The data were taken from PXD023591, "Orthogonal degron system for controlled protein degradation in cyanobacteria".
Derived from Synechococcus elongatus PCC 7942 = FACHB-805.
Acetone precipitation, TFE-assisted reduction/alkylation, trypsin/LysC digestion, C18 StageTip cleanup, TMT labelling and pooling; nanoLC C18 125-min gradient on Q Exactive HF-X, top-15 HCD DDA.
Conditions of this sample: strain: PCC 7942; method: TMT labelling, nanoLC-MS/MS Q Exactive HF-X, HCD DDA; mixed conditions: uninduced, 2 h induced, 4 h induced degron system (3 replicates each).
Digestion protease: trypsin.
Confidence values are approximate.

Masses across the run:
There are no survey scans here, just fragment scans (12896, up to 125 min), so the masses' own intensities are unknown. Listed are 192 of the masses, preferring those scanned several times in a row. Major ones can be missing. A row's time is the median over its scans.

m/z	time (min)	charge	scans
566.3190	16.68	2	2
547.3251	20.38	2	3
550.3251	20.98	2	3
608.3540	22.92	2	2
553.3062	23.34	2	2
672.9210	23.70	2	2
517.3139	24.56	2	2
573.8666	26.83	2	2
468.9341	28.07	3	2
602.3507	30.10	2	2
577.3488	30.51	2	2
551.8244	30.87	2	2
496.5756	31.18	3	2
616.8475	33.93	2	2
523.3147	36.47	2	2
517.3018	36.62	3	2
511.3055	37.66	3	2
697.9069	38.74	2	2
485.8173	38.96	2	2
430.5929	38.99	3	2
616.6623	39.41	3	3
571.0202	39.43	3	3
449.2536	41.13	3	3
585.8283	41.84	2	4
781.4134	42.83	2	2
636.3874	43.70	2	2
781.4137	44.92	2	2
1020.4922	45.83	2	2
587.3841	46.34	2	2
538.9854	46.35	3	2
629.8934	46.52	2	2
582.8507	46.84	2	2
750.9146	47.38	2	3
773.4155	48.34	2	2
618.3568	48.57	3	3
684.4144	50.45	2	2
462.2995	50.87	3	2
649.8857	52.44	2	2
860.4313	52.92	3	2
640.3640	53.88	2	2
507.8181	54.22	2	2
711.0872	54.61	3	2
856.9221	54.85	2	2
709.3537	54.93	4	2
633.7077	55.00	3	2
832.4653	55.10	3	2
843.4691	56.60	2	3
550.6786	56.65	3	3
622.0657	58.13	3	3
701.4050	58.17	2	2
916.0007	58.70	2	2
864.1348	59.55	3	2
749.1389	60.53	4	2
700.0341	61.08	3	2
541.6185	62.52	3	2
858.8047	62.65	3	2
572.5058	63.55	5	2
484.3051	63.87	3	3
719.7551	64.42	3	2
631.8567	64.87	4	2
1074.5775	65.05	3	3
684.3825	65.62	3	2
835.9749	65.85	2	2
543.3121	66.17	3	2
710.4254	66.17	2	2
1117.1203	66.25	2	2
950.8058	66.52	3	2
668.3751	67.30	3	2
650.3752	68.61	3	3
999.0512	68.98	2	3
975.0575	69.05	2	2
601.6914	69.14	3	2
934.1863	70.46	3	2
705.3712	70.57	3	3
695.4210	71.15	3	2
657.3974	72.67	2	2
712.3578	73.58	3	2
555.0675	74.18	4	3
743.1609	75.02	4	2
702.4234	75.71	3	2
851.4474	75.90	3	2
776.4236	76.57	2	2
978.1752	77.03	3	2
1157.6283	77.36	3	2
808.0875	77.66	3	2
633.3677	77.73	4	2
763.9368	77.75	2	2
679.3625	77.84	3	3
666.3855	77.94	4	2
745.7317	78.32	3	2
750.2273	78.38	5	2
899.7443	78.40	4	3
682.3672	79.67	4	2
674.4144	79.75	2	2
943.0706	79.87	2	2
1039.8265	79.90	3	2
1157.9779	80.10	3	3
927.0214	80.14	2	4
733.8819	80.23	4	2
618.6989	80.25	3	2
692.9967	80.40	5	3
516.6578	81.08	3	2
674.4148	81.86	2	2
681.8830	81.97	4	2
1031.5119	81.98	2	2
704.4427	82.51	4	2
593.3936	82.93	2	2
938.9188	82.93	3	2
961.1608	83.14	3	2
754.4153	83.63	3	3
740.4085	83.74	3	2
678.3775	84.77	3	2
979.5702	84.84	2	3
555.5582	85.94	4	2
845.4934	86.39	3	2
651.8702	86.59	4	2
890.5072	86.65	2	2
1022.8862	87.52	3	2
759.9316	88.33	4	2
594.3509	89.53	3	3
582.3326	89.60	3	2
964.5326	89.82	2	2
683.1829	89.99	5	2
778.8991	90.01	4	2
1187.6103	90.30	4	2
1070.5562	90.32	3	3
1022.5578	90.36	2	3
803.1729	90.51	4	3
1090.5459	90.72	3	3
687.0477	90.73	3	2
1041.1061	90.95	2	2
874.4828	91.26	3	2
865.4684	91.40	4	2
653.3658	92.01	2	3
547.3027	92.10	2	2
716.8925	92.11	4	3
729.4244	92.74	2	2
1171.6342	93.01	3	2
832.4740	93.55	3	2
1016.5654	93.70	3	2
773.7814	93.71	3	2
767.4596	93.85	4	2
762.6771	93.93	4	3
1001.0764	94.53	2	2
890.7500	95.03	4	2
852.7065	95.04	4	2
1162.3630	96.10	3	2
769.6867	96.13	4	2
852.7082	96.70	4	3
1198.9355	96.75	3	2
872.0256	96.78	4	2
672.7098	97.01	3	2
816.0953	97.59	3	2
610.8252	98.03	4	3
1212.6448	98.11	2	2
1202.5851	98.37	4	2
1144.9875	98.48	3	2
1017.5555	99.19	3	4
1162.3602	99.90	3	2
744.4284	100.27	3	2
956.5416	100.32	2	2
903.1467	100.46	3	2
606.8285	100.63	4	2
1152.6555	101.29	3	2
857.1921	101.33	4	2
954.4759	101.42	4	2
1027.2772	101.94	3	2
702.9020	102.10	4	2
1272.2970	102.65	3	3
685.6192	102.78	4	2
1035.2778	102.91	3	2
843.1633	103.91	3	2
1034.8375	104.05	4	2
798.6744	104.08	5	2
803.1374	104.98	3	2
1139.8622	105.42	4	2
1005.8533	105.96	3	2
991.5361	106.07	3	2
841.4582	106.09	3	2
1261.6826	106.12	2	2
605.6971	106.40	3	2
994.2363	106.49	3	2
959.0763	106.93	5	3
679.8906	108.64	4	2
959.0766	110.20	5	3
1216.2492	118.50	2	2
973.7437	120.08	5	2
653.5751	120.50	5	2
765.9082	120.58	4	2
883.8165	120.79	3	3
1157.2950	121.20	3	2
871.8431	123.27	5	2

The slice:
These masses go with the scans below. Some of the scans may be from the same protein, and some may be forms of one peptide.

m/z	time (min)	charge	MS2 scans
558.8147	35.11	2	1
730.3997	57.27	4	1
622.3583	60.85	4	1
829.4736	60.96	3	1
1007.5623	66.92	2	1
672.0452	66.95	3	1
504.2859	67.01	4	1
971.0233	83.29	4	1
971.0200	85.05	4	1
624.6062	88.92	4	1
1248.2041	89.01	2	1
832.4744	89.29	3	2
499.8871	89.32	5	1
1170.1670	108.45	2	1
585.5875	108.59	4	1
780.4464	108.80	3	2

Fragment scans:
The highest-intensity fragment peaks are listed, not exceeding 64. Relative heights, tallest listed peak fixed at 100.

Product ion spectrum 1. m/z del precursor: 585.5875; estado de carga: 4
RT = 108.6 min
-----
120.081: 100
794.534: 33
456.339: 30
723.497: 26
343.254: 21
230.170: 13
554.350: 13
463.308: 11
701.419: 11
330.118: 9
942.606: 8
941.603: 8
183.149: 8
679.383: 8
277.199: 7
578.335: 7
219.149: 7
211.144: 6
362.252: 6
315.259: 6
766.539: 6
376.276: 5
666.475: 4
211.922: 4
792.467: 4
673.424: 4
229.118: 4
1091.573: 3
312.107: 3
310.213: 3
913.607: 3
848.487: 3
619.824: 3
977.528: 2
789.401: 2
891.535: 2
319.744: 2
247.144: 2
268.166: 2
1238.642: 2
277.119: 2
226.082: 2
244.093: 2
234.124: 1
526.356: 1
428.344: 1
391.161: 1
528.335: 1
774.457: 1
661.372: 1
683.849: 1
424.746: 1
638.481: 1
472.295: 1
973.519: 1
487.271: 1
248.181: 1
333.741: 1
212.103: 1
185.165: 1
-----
Explained peaks:
376.276  y1
463.308  y2
578.335  y3
679.383  y4
792.467  y5
891.535  y6
343.254  b1
554.350  b3
701.419  b4
848.487  b5
977.528  b6
1091.573  b7
1238.642  b8
661.372  y4-H2O
774.457  y5-H2O
315.259  a1
526.356  a3
673.424  a4
183.149  PI-CO internal
211.144  PI internal
212.103  PN internal
226.082  EN-H2O internal
244.093  EN internal
277.119  FE internal
310.213  PIV internal
391.161  FEN internal
120.081  imm. F
230.170  tag ion
Top candidate: (+229.16)-LPNFFENFPIVLTDSK(+229.16) (good)

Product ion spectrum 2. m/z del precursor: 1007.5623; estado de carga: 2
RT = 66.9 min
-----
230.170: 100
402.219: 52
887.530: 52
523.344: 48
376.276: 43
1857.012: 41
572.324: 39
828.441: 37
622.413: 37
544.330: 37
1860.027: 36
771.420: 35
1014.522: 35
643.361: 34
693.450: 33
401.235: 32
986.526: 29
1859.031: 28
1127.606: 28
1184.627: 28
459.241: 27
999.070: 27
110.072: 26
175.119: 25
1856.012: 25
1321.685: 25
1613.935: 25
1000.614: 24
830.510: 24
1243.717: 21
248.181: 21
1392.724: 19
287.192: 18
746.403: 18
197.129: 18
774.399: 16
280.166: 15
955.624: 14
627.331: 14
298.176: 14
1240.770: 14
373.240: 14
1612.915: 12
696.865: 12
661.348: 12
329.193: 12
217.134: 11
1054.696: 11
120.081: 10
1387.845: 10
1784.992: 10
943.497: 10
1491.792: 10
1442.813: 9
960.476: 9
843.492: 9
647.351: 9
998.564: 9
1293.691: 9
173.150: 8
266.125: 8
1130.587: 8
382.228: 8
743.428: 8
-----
Explained peaks:
376.276  y1
523.344  y2
622.413  y3
693.450  y4
830.510  y5
887.530  y6
1000.614  y7
1243.717  y9
1442.813  y11
1612.915  y13
287.192  b1
402.219  b2
459.241  b3
572.324  b4
643.361  b5
771.420  b6
828.441  b7
1014.522  b8
1127.606  b9
1184.627  b10
1321.685  b11
661.348  b11++
1392.724  b12
696.865  b12++
1491.792  b13
746.403  b13++
544.330  a4
743.428  a6
986.526  a8
1293.691  a11
998.564  parent-H2O++
266.125  GHA internal
110.072  imm. H
120.081  imm. F
230.170  tag ion
Top candidate: (+229.16)-GDGIAQGWLGHAVFK(+229.16) (firm)
Another precursor seems to contribute: (+229.16)-GNPEFWVAVVK(+229.16)PGR [z=2] - y1 175.119, y3 329.193, b2 401.235, b4 627.331, b5 774.399, y7 955.624, b6 960.476, y8 1054.696, b8 1130.587, y9 1240.770, y10 1387.845, y12 1613.935

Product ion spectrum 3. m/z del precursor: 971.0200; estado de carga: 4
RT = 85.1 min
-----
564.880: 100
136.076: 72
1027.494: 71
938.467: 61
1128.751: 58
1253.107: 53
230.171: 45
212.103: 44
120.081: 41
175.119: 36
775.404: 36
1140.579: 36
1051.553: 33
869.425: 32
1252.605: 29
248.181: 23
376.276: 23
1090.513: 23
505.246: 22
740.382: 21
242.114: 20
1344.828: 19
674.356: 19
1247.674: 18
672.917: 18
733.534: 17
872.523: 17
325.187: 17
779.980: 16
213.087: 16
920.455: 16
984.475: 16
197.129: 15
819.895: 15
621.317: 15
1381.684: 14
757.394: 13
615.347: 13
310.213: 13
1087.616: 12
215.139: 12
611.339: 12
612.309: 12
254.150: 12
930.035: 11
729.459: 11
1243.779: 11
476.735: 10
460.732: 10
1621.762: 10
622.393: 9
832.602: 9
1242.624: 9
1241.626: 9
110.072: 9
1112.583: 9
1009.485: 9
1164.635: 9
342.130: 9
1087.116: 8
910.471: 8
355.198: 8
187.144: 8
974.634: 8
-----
Explained peaks:
376.276  y1
733.534  y2
832.602  y3
1128.751  y6
564.880  y6++
1243.779  y7
622.393  y7++
1344.828  y8
672.917  y8++
729.459  y9++
779.980  y10++
872.523  y12++
611.339  b3
740.382  b4
869.425  b5
1027.494  b7
1140.579  b8
1241.626  b9
1009.485  b7-H2O
1381.684  b11-H2O
1112.583  a8
187.144  IT-CO internal
197.129  IT-H2O internal
213.087  DP internal
215.139  IT internal
120.081  imm. F
136.076  imm. Y
230.171  tag ion
1242.624  b9 isotope
Top candidate: (+229.16)-FSFEETGITASFYGGSLNGQTITDPAQVK(+229.16)K(+229.16) (firm)

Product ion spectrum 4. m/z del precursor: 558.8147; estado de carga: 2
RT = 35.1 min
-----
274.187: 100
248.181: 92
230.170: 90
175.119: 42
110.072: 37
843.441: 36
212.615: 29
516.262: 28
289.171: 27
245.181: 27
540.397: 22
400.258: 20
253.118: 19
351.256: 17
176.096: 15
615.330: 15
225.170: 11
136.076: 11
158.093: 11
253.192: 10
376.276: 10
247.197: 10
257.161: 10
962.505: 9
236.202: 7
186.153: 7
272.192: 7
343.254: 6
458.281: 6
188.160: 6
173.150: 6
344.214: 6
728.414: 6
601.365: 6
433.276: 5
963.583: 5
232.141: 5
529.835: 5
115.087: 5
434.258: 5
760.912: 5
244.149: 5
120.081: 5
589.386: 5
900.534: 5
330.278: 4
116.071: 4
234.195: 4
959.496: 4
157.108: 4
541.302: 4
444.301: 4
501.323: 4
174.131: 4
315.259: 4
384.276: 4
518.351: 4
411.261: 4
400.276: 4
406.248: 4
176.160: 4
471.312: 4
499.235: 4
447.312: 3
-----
Explained peaks:
175.119  y1
274.187  y2
601.365  y5
344.214  b1
516.262  b3
615.330  b4
728.414  b5
843.441  b6
157.108  y1-H2O
158.093  y1-NH3
257.161  y2-NH3
499.235  b3-NH3
230.170  tag ion
Top candidate: (+229.16)-NGDVLDVR (firm)

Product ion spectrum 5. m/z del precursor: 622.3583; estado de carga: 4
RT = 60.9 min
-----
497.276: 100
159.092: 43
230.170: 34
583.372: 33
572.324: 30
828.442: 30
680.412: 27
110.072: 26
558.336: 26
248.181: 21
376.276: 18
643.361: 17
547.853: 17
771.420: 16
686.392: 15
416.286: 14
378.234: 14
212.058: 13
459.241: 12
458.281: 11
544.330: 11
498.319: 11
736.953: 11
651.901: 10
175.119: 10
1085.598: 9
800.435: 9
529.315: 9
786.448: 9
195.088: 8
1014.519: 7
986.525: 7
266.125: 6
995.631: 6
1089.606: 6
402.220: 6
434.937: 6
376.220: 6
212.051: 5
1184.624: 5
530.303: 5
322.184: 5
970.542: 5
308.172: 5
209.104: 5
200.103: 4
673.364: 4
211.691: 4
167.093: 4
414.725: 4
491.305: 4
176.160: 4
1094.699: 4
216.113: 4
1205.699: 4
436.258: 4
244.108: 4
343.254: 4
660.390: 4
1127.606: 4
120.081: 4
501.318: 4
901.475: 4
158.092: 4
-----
Compared with scan 2, the neutral mass is about 472.29 Da heavier. Shared peaks include scan 2's b4, b5, b6, b7, b8, b9, b10 and y1. Moved by the same mass: that scan's y2 to 995.631 (y4 here), y3 to 1094.699 (y5 here).
Explained peaks:
376.276  y1
491.305  y2
995.631  y4
498.319  y4++
1094.699  y5
547.853  y5++
583.372  y6++
651.901  y7++
434.937  y7+++
680.412  y8++
736.953  y9++
402.220  b2
459.241  b3
572.324  b4
643.361  b5
771.420  b6
828.442  b7
1014.519  b8
1127.606  b9
1184.624  b10
544.330  a4
986.525  a8
167.093  GH-CO internal
195.088  GH internal
200.103  AQ internal
209.104  HA internal
216.113  GW-CO internal
244.108  GW internal
266.125  GHA internal
308.172  LGH internal
110.072  imm. H
120.081  imm. F
159.092  imm. W
230.170  tag ion
Top candidate: (+229.16)-GDGIAQGWLGHAVFK(+229.16)DK(+229.16) (firm)

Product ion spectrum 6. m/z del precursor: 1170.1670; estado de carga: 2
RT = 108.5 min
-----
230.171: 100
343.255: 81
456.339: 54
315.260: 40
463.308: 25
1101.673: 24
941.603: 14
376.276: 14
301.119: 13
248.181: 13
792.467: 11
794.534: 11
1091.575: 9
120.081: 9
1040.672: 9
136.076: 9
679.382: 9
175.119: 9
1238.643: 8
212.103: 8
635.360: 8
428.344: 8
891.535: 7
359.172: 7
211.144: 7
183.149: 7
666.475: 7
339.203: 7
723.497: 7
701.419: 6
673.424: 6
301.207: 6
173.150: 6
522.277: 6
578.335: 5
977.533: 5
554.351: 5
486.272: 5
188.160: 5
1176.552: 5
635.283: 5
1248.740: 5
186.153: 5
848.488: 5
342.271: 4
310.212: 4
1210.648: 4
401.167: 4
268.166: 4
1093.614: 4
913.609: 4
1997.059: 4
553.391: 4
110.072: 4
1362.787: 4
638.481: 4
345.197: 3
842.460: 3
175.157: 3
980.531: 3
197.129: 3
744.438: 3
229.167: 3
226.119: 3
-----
Same neutral mass as scan 1, in a different charge state and at about the same time. The peaks in common include scan 1's b7, b8, y1, y2, y3, y4, y5 and y6.
Explained peaks:
376.276  y1
463.308  y2
578.335  y3
679.382  y4
792.467  y5
891.535  y6
1101.673  y8
1248.740  y9
1362.787  y10
1997.059  y15
343.255  b1
554.351  b3
701.419  b4
848.488  b5
977.533  b6
1091.575  b7
1238.643  b8
315.260  a1
673.424  a4
1210.648  a8
183.149  PI-CO internal
211.144  PI internal
212.103  PN internal
310.212  PIV internal
359.172  PNF internal
635.283  PNFFE internal
120.081  imm. F
230.171  tag ion
Top candidate: (+229.16)-LPNFFENFPIVLTDSK(+229.16) (good)

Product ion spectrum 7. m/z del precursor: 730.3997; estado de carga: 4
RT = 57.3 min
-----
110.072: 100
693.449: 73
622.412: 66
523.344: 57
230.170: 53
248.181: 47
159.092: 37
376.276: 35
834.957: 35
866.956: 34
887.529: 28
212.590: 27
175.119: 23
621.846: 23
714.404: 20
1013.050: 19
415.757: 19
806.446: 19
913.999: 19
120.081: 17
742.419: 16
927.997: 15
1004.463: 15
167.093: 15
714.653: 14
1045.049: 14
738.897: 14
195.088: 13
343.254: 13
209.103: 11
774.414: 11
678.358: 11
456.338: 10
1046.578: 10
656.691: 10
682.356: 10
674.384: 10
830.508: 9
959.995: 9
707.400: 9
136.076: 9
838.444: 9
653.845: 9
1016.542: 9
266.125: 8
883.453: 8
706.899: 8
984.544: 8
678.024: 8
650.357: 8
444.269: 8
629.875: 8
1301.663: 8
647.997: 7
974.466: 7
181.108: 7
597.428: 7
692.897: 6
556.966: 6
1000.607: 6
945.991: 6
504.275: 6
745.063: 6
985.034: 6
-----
Against scan 2, this peptide measures about 904.46 Da heavier. The peaks in common include scan 2's y1, y2, y3, y4, y5, y6 and y7.
Explained peaks:
376.276  y1
523.344  y2
622.412  y3
693.449  y4
830.508  y5
415.757  y5++
887.529  y6
444.269  y6++
1000.607  y7
653.845  b8++
682.356  b9++
738.897  b10++
774.414  b11++
838.444  b12++
866.956  b13++
959.995  b14++
1016.542  b15++
1045.049  b16++
714.404  parent-CH4SO++++
167.093  GH-CO internal
181.108  HA-CO internal
195.088  GH internal
209.103  HA internal
266.125  GHA internal
110.072  imm. H
120.081  imm. F
159.092  imm. W
230.170  tag ion
714.653  parent-CH4SO++++ isotope
Top candidate: (+229.16)-TGQM(+15.99)NK(+229.16)GDGIAQGWLGHAVFK(+229.16) (firm)

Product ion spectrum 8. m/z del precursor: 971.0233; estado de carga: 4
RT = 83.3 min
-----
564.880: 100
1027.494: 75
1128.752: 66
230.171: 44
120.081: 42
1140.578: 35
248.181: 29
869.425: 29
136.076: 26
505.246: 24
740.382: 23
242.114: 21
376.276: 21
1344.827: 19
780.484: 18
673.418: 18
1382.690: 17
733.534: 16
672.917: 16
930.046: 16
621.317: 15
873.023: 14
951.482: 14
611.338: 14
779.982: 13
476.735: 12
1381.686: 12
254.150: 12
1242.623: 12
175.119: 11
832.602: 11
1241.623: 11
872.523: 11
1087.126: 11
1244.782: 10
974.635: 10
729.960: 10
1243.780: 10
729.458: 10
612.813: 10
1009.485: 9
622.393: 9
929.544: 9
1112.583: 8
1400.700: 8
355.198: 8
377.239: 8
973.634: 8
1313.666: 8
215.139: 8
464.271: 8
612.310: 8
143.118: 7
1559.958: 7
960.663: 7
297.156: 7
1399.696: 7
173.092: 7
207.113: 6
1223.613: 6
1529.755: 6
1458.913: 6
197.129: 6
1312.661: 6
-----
The same precursor as scan 3, but 2 min earlier. Shared peaks include scan 3's y6++, y7, y7++, y8, y8++, y9++, y10++ and y12++.
Explained peaks:
376.276  y1
733.534  y2
832.602  y3
960.663  y4
1128.752  y6
564.880  y6++
1243.780  y7
622.393  y7++
1344.827  y8
672.917  y8++
729.458  y9++
779.982  y10++
872.523  y12++
929.544  y13++
377.239  b1
464.271  b2
611.338  b3
740.382  b4
869.425  b5
1027.494  b7
1140.578  b8
1241.623  b9
1312.661  b10
1399.696  b11
1009.485  b7-H2O
1223.613  b9-H2O
1381.686  b11-H2O
1112.583  a8
173.092  TA internal
197.129  IT-H2O internal
215.139  IT internal
297.156  PAQ internal
120.081  imm. F
136.076  imm. Y
230.171  tag ion
673.418  y8++ isotope
729.960  y9++ isotope
780.484  y10++ isotope
873.023  y12++ isotope
930.046  y13++ isotope
1242.623  b9 isotope
1244.782  y7 isotope
1313.666  b10 isotope
1382.690  b11-H2O isotope
1400.700  b11 isotope
Top candidate: (+229.16)-FSFEETGITASFYGGSLNGQTITDPAQVK(+229.16)K(+229.16) (firm)

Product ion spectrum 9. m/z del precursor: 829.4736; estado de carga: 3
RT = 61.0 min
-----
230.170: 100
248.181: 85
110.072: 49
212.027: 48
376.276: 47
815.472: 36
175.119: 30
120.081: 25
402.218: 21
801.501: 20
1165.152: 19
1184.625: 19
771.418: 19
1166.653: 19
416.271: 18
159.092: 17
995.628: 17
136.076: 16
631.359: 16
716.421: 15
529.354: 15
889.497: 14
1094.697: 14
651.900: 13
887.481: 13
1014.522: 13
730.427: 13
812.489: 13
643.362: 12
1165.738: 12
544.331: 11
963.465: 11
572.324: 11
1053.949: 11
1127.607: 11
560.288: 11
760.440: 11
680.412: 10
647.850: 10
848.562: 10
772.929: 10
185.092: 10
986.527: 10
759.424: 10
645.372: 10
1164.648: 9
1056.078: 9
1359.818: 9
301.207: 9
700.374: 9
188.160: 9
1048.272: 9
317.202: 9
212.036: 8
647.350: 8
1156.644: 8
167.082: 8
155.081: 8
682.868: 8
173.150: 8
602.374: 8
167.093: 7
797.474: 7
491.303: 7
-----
The same neutral mass as scan 5, at another charge and at about the same time. Shared peaks include scan 5's b9, b10, y1, y2, y4, y5, y7++ and y8++.
Explained peaks:
376.276  y1
491.303  y2
848.562  y3
995.628  y4
1094.697  y5
1165.738  y6
651.900  y7++
1359.818  y8
680.412  y8++
402.218  b2
572.324  b4
643.362  b5
771.418  b6
1014.522  b8
1127.607  b9
1184.625  b10
1056.078  b16++
416.271  y3-NH3++
544.331  a4
986.527  a8
110.072  imm. H
120.081  imm. F
159.092  imm. W
230.170  tag ion
Top candidate: (+229.16)-GDGIAQGWLGHAVFK(+229.16)DK(+229.16) (firm)

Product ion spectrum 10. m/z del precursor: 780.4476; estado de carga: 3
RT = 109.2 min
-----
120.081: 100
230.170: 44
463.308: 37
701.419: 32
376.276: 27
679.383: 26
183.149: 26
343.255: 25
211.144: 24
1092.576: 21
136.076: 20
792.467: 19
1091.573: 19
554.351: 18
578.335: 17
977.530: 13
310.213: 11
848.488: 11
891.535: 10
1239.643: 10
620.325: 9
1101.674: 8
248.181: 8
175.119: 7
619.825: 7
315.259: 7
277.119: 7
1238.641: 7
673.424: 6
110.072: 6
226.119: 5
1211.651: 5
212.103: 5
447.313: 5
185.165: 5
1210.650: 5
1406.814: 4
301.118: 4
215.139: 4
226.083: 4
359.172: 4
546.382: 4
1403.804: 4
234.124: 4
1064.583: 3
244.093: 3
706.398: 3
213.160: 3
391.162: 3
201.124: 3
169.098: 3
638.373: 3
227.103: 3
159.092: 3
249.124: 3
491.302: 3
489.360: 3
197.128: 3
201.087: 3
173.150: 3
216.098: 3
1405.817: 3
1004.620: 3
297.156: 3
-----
The same neutral mass as scan 1, at another charge. Recurring here: scan 1's b7, b8, y1, y2, y3, y4, y5 and y6.
Explained peaks:
376.276  y1
463.308  y2
578.335  y3
679.383  y4
792.467  y5
891.535  y6
1004.620  y7
1101.674  y8
343.255  b1
554.351  b3
701.419  b4
848.488  b5
977.530  b6
1091.573  b7
1238.641  b8
315.259  a1
673.424  a4
1210.650  a8
183.149  PI-CO internal
185.165  IV-CO internal
197.128  LT-H2O internal
211.144  PI internal
212.103  PN internal
213.160  IV internal
215.139  LT internal
216.098  EN-CO internal
226.083  EN-H2O internal
244.093  EN internal
249.124  FE-CO internal
277.119  FE internal
310.213  PIV internal
359.172  PNF internal
391.162  FEN internal
120.081  imm. F
230.170  tag ion
1092.576  b7 isotope
1211.651  a8 isotope
1239.643  b8 isotope
Top candidate: (+229.16)-LPNFFENFPIVLTDSK(+229.16) (good)

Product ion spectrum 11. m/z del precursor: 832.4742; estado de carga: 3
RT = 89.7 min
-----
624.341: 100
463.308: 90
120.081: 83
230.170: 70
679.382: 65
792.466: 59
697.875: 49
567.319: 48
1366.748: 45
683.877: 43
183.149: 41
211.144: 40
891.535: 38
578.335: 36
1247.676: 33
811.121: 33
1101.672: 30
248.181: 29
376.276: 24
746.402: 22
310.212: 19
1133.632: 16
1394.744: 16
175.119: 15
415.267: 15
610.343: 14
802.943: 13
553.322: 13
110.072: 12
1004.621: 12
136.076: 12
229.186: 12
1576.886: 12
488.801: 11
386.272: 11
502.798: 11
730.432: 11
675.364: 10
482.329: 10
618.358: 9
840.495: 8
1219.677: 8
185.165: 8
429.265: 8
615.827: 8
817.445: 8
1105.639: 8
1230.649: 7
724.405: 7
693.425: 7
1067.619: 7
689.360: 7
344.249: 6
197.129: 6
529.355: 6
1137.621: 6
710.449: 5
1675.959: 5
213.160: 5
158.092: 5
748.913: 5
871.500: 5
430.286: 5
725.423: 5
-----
Against scan 10, this peptide measures about 156.08 Da heavier. Shared peaks include scan 10's y1, y2, y3, y4, y5, y6, y7 and y8. Shifted by that mass: scan 10's b6 to 1133.632 (b7 here), b7 to 1247.676 (b8 here), b8 to 1394.744 (b9 here).
Explained peaks:
376.276  y1
463.308  y2
578.335  y3
679.382  y4
792.466  y5
891.535  y6
1004.621  y7
1101.672  y8
386.272  b1
710.449  b4
429.265  b5++
502.798  b6++
1133.632  b7
567.319  b7++
1247.676  b8
624.341  b8++
1394.744  b9
697.875  b9++
746.402  b10++
802.943  b11++
482.329  b2-NH3
693.425  b4-NH3
840.495  b5-NH3
1230.649  b8-NH3
615.827  b8-NH3++
689.360  b9-NH3++
1105.639  a7
1219.677  a8
1366.748  a9
183.149  LP-CO internal
185.165  IV-CO internal
211.144  LP internal
213.160  IV internal
310.212  PIV internal
120.081  imm. F
230.170  tag ion
Top candidate: (+229.16)-RLPNFFENFPIVLTDSK(+229.16) (firm)

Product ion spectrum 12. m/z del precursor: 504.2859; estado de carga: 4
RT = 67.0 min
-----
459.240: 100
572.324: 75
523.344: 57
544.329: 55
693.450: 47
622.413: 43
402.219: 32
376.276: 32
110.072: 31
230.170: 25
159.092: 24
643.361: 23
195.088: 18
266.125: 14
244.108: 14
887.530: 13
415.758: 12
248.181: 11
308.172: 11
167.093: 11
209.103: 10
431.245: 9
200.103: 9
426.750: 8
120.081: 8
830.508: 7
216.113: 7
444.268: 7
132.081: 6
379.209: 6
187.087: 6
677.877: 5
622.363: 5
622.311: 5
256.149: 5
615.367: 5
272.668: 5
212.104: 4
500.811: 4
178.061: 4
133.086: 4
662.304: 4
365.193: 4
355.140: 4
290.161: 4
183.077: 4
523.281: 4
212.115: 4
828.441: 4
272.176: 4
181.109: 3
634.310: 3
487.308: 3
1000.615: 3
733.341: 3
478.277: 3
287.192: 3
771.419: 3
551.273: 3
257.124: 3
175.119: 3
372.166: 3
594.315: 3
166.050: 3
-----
The same neutral mass as scan 2, at another charge and at about the same time. Shared peaks include that scan's b7, y1, y2, y3, y4, y5, y6 and y7.
Explained peaks:
376.276  y1
523.344  y2
622.413  y3
693.450  y4
830.508  y5
415.758  y5++
887.530  y6
444.268  y6++
1000.615  y7
500.811  y7++
622.363  y9++
287.192  b1
402.219  b2
459.240  b3
572.324  b4
643.361  b5
771.419  b6
828.441  b7
677.877  y10-NH3++
431.245  a3
544.329  a4
615.367  a5
167.093  GH-CO internal
181.109  HA-CO internal
195.088  GH internal
200.103  AQ internal
209.103  HA internal
216.113  GW-CO internal
244.108  GW internal
257.124  AQG internal
266.125  GHA internal
308.172  LGH internal
365.193  GHAV internal
372.166  QGW internal
379.209  LGHA internal
110.072  imm. H
120.081  imm. F
159.092  imm. W
230.170  tag ion
Top candidate: (+229.16)-GDGIAQGWLGHAVFK(+229.16) (firm)

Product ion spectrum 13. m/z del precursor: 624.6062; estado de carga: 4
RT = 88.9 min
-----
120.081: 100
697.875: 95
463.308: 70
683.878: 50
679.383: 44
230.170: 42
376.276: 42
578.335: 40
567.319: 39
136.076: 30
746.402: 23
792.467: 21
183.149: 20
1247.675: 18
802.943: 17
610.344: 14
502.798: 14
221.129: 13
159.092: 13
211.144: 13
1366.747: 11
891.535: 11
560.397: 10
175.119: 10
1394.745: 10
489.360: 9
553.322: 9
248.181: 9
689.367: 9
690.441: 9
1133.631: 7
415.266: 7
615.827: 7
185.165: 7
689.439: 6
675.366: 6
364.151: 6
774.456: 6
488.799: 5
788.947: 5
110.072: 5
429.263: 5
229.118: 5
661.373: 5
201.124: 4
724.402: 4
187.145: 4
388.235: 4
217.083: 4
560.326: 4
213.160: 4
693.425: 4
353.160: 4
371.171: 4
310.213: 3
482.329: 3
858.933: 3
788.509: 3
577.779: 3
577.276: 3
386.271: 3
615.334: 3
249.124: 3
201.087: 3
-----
The same neutral mass as scan 11, in a different charge state. The peaks in common include scan 11's b10++, b11++, y1, y2, y3, y4, y5 and y6.
Explained peaks:
376.276  y1
463.308  y2
578.335  y3
679.383  y4
792.467  y5
891.535  y6
386.271  b1
429.263  b5++
502.798  b6++
1133.631  b7
567.319  b7++
1247.675  b8
1394.745  b9
697.875  b9++
746.402  b10++
802.943  b11++
560.326  y3-H2O
661.373  y4-H2O
774.456  y5-H2O
482.329  b2-NH3
693.425  b4-NH3
615.334  b8-H2O++
615.827  b8-NH3++
689.367  b9-NH3++
1366.747  a9
183.149  LP-CO internal
185.165  IV-CO internal
211.144  LP internal
213.160  IV internal
217.083  TD internal
310.213  PIV internal
120.081  imm. F
230.170  tag ion
Top candidate: (+229.16)-RLPNFFENFPIVLTDSK(+229.16) (firm)

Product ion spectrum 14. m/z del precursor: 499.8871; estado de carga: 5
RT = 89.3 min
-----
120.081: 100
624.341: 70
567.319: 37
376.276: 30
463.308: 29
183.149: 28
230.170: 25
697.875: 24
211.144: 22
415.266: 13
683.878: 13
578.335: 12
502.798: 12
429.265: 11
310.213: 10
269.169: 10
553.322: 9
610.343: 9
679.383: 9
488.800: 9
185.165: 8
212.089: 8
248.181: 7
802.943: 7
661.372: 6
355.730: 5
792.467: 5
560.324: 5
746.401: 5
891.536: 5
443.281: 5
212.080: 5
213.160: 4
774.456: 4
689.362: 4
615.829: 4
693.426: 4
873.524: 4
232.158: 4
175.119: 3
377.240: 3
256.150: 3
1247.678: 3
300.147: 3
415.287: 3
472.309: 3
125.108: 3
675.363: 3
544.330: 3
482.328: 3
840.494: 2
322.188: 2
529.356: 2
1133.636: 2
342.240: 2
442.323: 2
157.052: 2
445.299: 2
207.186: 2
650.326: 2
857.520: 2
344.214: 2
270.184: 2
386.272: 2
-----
Same neutral mass as scan 11, at another charge and at about the same time. Shared peaks include scan 11's b10++, b11++, y1, y2, y3, y4, y5 and y6.
Explained peaks:
376.276  y1
463.308  y2
232.158  y2++
578.335  y3
679.383  y4
792.467  y5
891.536  y6
386.272  b1
355.730  b4++
857.520  b5
429.265  b5++
502.798  b6++
1133.636  b7
567.319  b7++
1247.678  b8
624.341  b8++
697.875  b9++
746.401  b10++
802.943  b11++
445.299  y2-H2O
560.324  y3-H2O
661.372  y4-H2O
774.456  y5-H2O
873.524  y6-H2O
482.328  b2-NH3
693.426  b4-NH3
840.494  b5-NH3
615.829  b8-NH3++
689.362  b9-NH3++
183.149  LP-CO internal
185.165  IV-CO internal
211.144  LP internal
213.160  IV internal
310.213  PIV internal
120.081  imm. F
230.170  tag ion
Top candidate: (+229.16)-RLPNFFENFPIVLTDSK(+229.16) (firm)

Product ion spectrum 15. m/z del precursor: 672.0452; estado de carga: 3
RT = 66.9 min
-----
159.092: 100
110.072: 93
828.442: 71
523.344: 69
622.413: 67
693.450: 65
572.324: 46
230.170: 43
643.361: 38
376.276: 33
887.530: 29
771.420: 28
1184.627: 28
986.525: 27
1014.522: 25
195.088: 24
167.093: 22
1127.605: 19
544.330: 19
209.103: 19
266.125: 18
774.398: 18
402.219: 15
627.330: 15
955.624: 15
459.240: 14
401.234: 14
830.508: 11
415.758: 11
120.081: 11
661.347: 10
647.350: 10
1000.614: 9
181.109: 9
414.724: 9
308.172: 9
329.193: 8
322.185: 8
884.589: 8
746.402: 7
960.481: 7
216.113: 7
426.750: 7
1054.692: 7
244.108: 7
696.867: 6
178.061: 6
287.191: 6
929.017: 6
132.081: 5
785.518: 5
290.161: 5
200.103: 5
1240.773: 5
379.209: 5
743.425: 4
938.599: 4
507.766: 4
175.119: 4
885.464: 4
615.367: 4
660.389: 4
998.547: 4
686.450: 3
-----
Same neutral mass as scan 12, in a different charge state and at about the same time. Recurring here: that scan's y1, y2, y3, y4, y5, y5++, y6 and y7.
Explained peaks:
376.276  y1
523.344  y2
622.413  y3
693.450  y4
830.508  y5
415.758  y5++
887.530  y6
1000.614  y7
287.191  b1
402.219  b2
459.240  b3
572.324  b4
643.361  b5
771.420  b6
828.442  b7
1014.522  b8
1127.605  b9
1184.627  b10
661.347  b11++
696.867  b12++
746.402  b13++
544.330  a4
615.367  a5
743.425  a6
986.525  a8
167.093  GH-CO internal
181.109  HA-CO internal
195.088  GH internal
200.103  AQ internal
209.103  HA internal
216.113  GW-CO internal
244.108  GW internal
266.125  GHA internal
308.172  LGH internal
379.209  LGHA internal
110.072  imm. H
120.081  imm. F
159.092  imm. W
230.170  tag ion
Top candidate: (+229.16)-GDGIAQGWLGHAVFK(+229.16) (firm)
Another precursor seems to contribute: (+229.16)-GNPEFWVAVVK(+229.16)PGR [z=3] - y1 175.119, y3 329.193, b2 401.234, b4 627.330, y4 686.450, b5 774.398, y5 785.518, y6 884.589, y7 955.624, b6 960.481, y8 1054.692, y9 1240.773

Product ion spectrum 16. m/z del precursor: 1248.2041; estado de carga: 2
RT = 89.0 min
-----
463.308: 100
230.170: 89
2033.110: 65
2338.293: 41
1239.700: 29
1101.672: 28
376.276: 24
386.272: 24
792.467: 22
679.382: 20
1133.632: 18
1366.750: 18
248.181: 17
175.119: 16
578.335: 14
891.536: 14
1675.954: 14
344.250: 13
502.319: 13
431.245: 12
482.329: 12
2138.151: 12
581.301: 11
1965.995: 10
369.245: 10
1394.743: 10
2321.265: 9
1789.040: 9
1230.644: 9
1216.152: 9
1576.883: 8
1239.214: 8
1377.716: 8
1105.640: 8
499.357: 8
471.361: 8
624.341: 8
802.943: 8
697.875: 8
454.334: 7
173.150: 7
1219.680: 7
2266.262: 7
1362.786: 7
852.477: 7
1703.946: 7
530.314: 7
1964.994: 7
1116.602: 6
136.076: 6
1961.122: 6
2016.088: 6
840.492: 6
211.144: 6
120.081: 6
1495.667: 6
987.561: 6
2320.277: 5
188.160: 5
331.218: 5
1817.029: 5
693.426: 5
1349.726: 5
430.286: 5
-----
Same neutral mass as scan 13, in a different charge state and at about the same time. The peaks in common include that scan's b9++, b11++, y1, y2, y3, y4, y5 and y6.
Explained peaks:
376.276  y1
463.308  y2
578.335  y3
679.382  y4
792.467  y5
891.536  y6
1101.672  y8
1362.786  y10
386.272  b1
499.357  b2
1133.632  b7
624.341  b8++
1394.743  b9
697.875  b9++
802.943  b11++
1703.946  b12
852.477  b12++
1817.029  b13
2033.110  b15
482.329  b2-NH3
693.426  b4-NH3
840.492  b5-NH3
987.561  b6-NH3
1116.602  b7-NH3
1230.644  b8-NH3
1377.716  b9-NH3
2016.088  b15-NH3
471.361  a2
1105.640  a7
1366.750  a9
1675.954  a12
1789.040  a13
1239.214  parent-H2O++
1239.700  parent-NH3++
211.144  LP internal
120.081  imm. F
230.170  tag ion
Top candidate: (+229.16)-RLPNFFENFPIVLTDSK(+229.16) (firm)

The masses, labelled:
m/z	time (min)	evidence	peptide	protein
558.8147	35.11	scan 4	(+229.16)-NGDVLDVR	psbB
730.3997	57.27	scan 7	(+229.16)-TGQM(+15.99)NK(+229.16)GDGIAQGWLGHAVFK(+229.16)	psbB
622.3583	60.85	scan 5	(+229.16)-GDGIAQGWLGHAVFK(+229.16)DK(+229.16)	psbB
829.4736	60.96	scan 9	(+229.16)-GDGIAQGWLGHAVFK(+229.16)DK(+229.16)	psbB
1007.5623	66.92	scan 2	(+229.16)-GDGIAQGWLGHAVFK(+229.16)	psbB
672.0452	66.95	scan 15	(+229.16)-GDGIAQGWLGHAVFK(+229.16)	psbB
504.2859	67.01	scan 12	(+229.16)-GDGIAQGWLGHAVFK(+229.16)	psbB
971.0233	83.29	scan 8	(+229.16)-FSFEETGITASFYGGSLNGQTITDPAQVK(+229.16)K(+229.16)	psbB
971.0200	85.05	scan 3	(+229.16)-FSFEETGITASFYGGSLNGQTITDPAQVK(+229.16)K(+229.16)	psbB
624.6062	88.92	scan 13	(+229.16)-RLPNFFENFPIVLTDSK(+229.16)	psbB
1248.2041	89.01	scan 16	(+229.16)-RLPNFFENFPIVLTDSK(+229.16)	psbB
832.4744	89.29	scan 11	(+229.16)-RLPNFFENFPIVLTDSK(+229.16)	psbB
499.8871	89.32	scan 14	(+229.16)-RLPNFFENFPIVLTDSK(+229.16)	psbB
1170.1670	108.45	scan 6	(+229.16)-LPNFFENFPIVLTDSK(+229.16)	psbB
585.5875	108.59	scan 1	(+229.16)-LPNFFENFPIVLTDSK(+229.16)	psbB
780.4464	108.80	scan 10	(+229.16)-LPNFFENFPIVLTDSK(+229.16)	psbB

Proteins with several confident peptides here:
- Scans 1, 2, 3, 4, 5, 6, 7, 8, 9, 10, 11, 12, 13, 14, 15 and 16: 7 peptides of Photosystem II CP47 reaction center protein (psbB, P31094). These scans cover residues 327-374 and 390-419 of its 508 residues.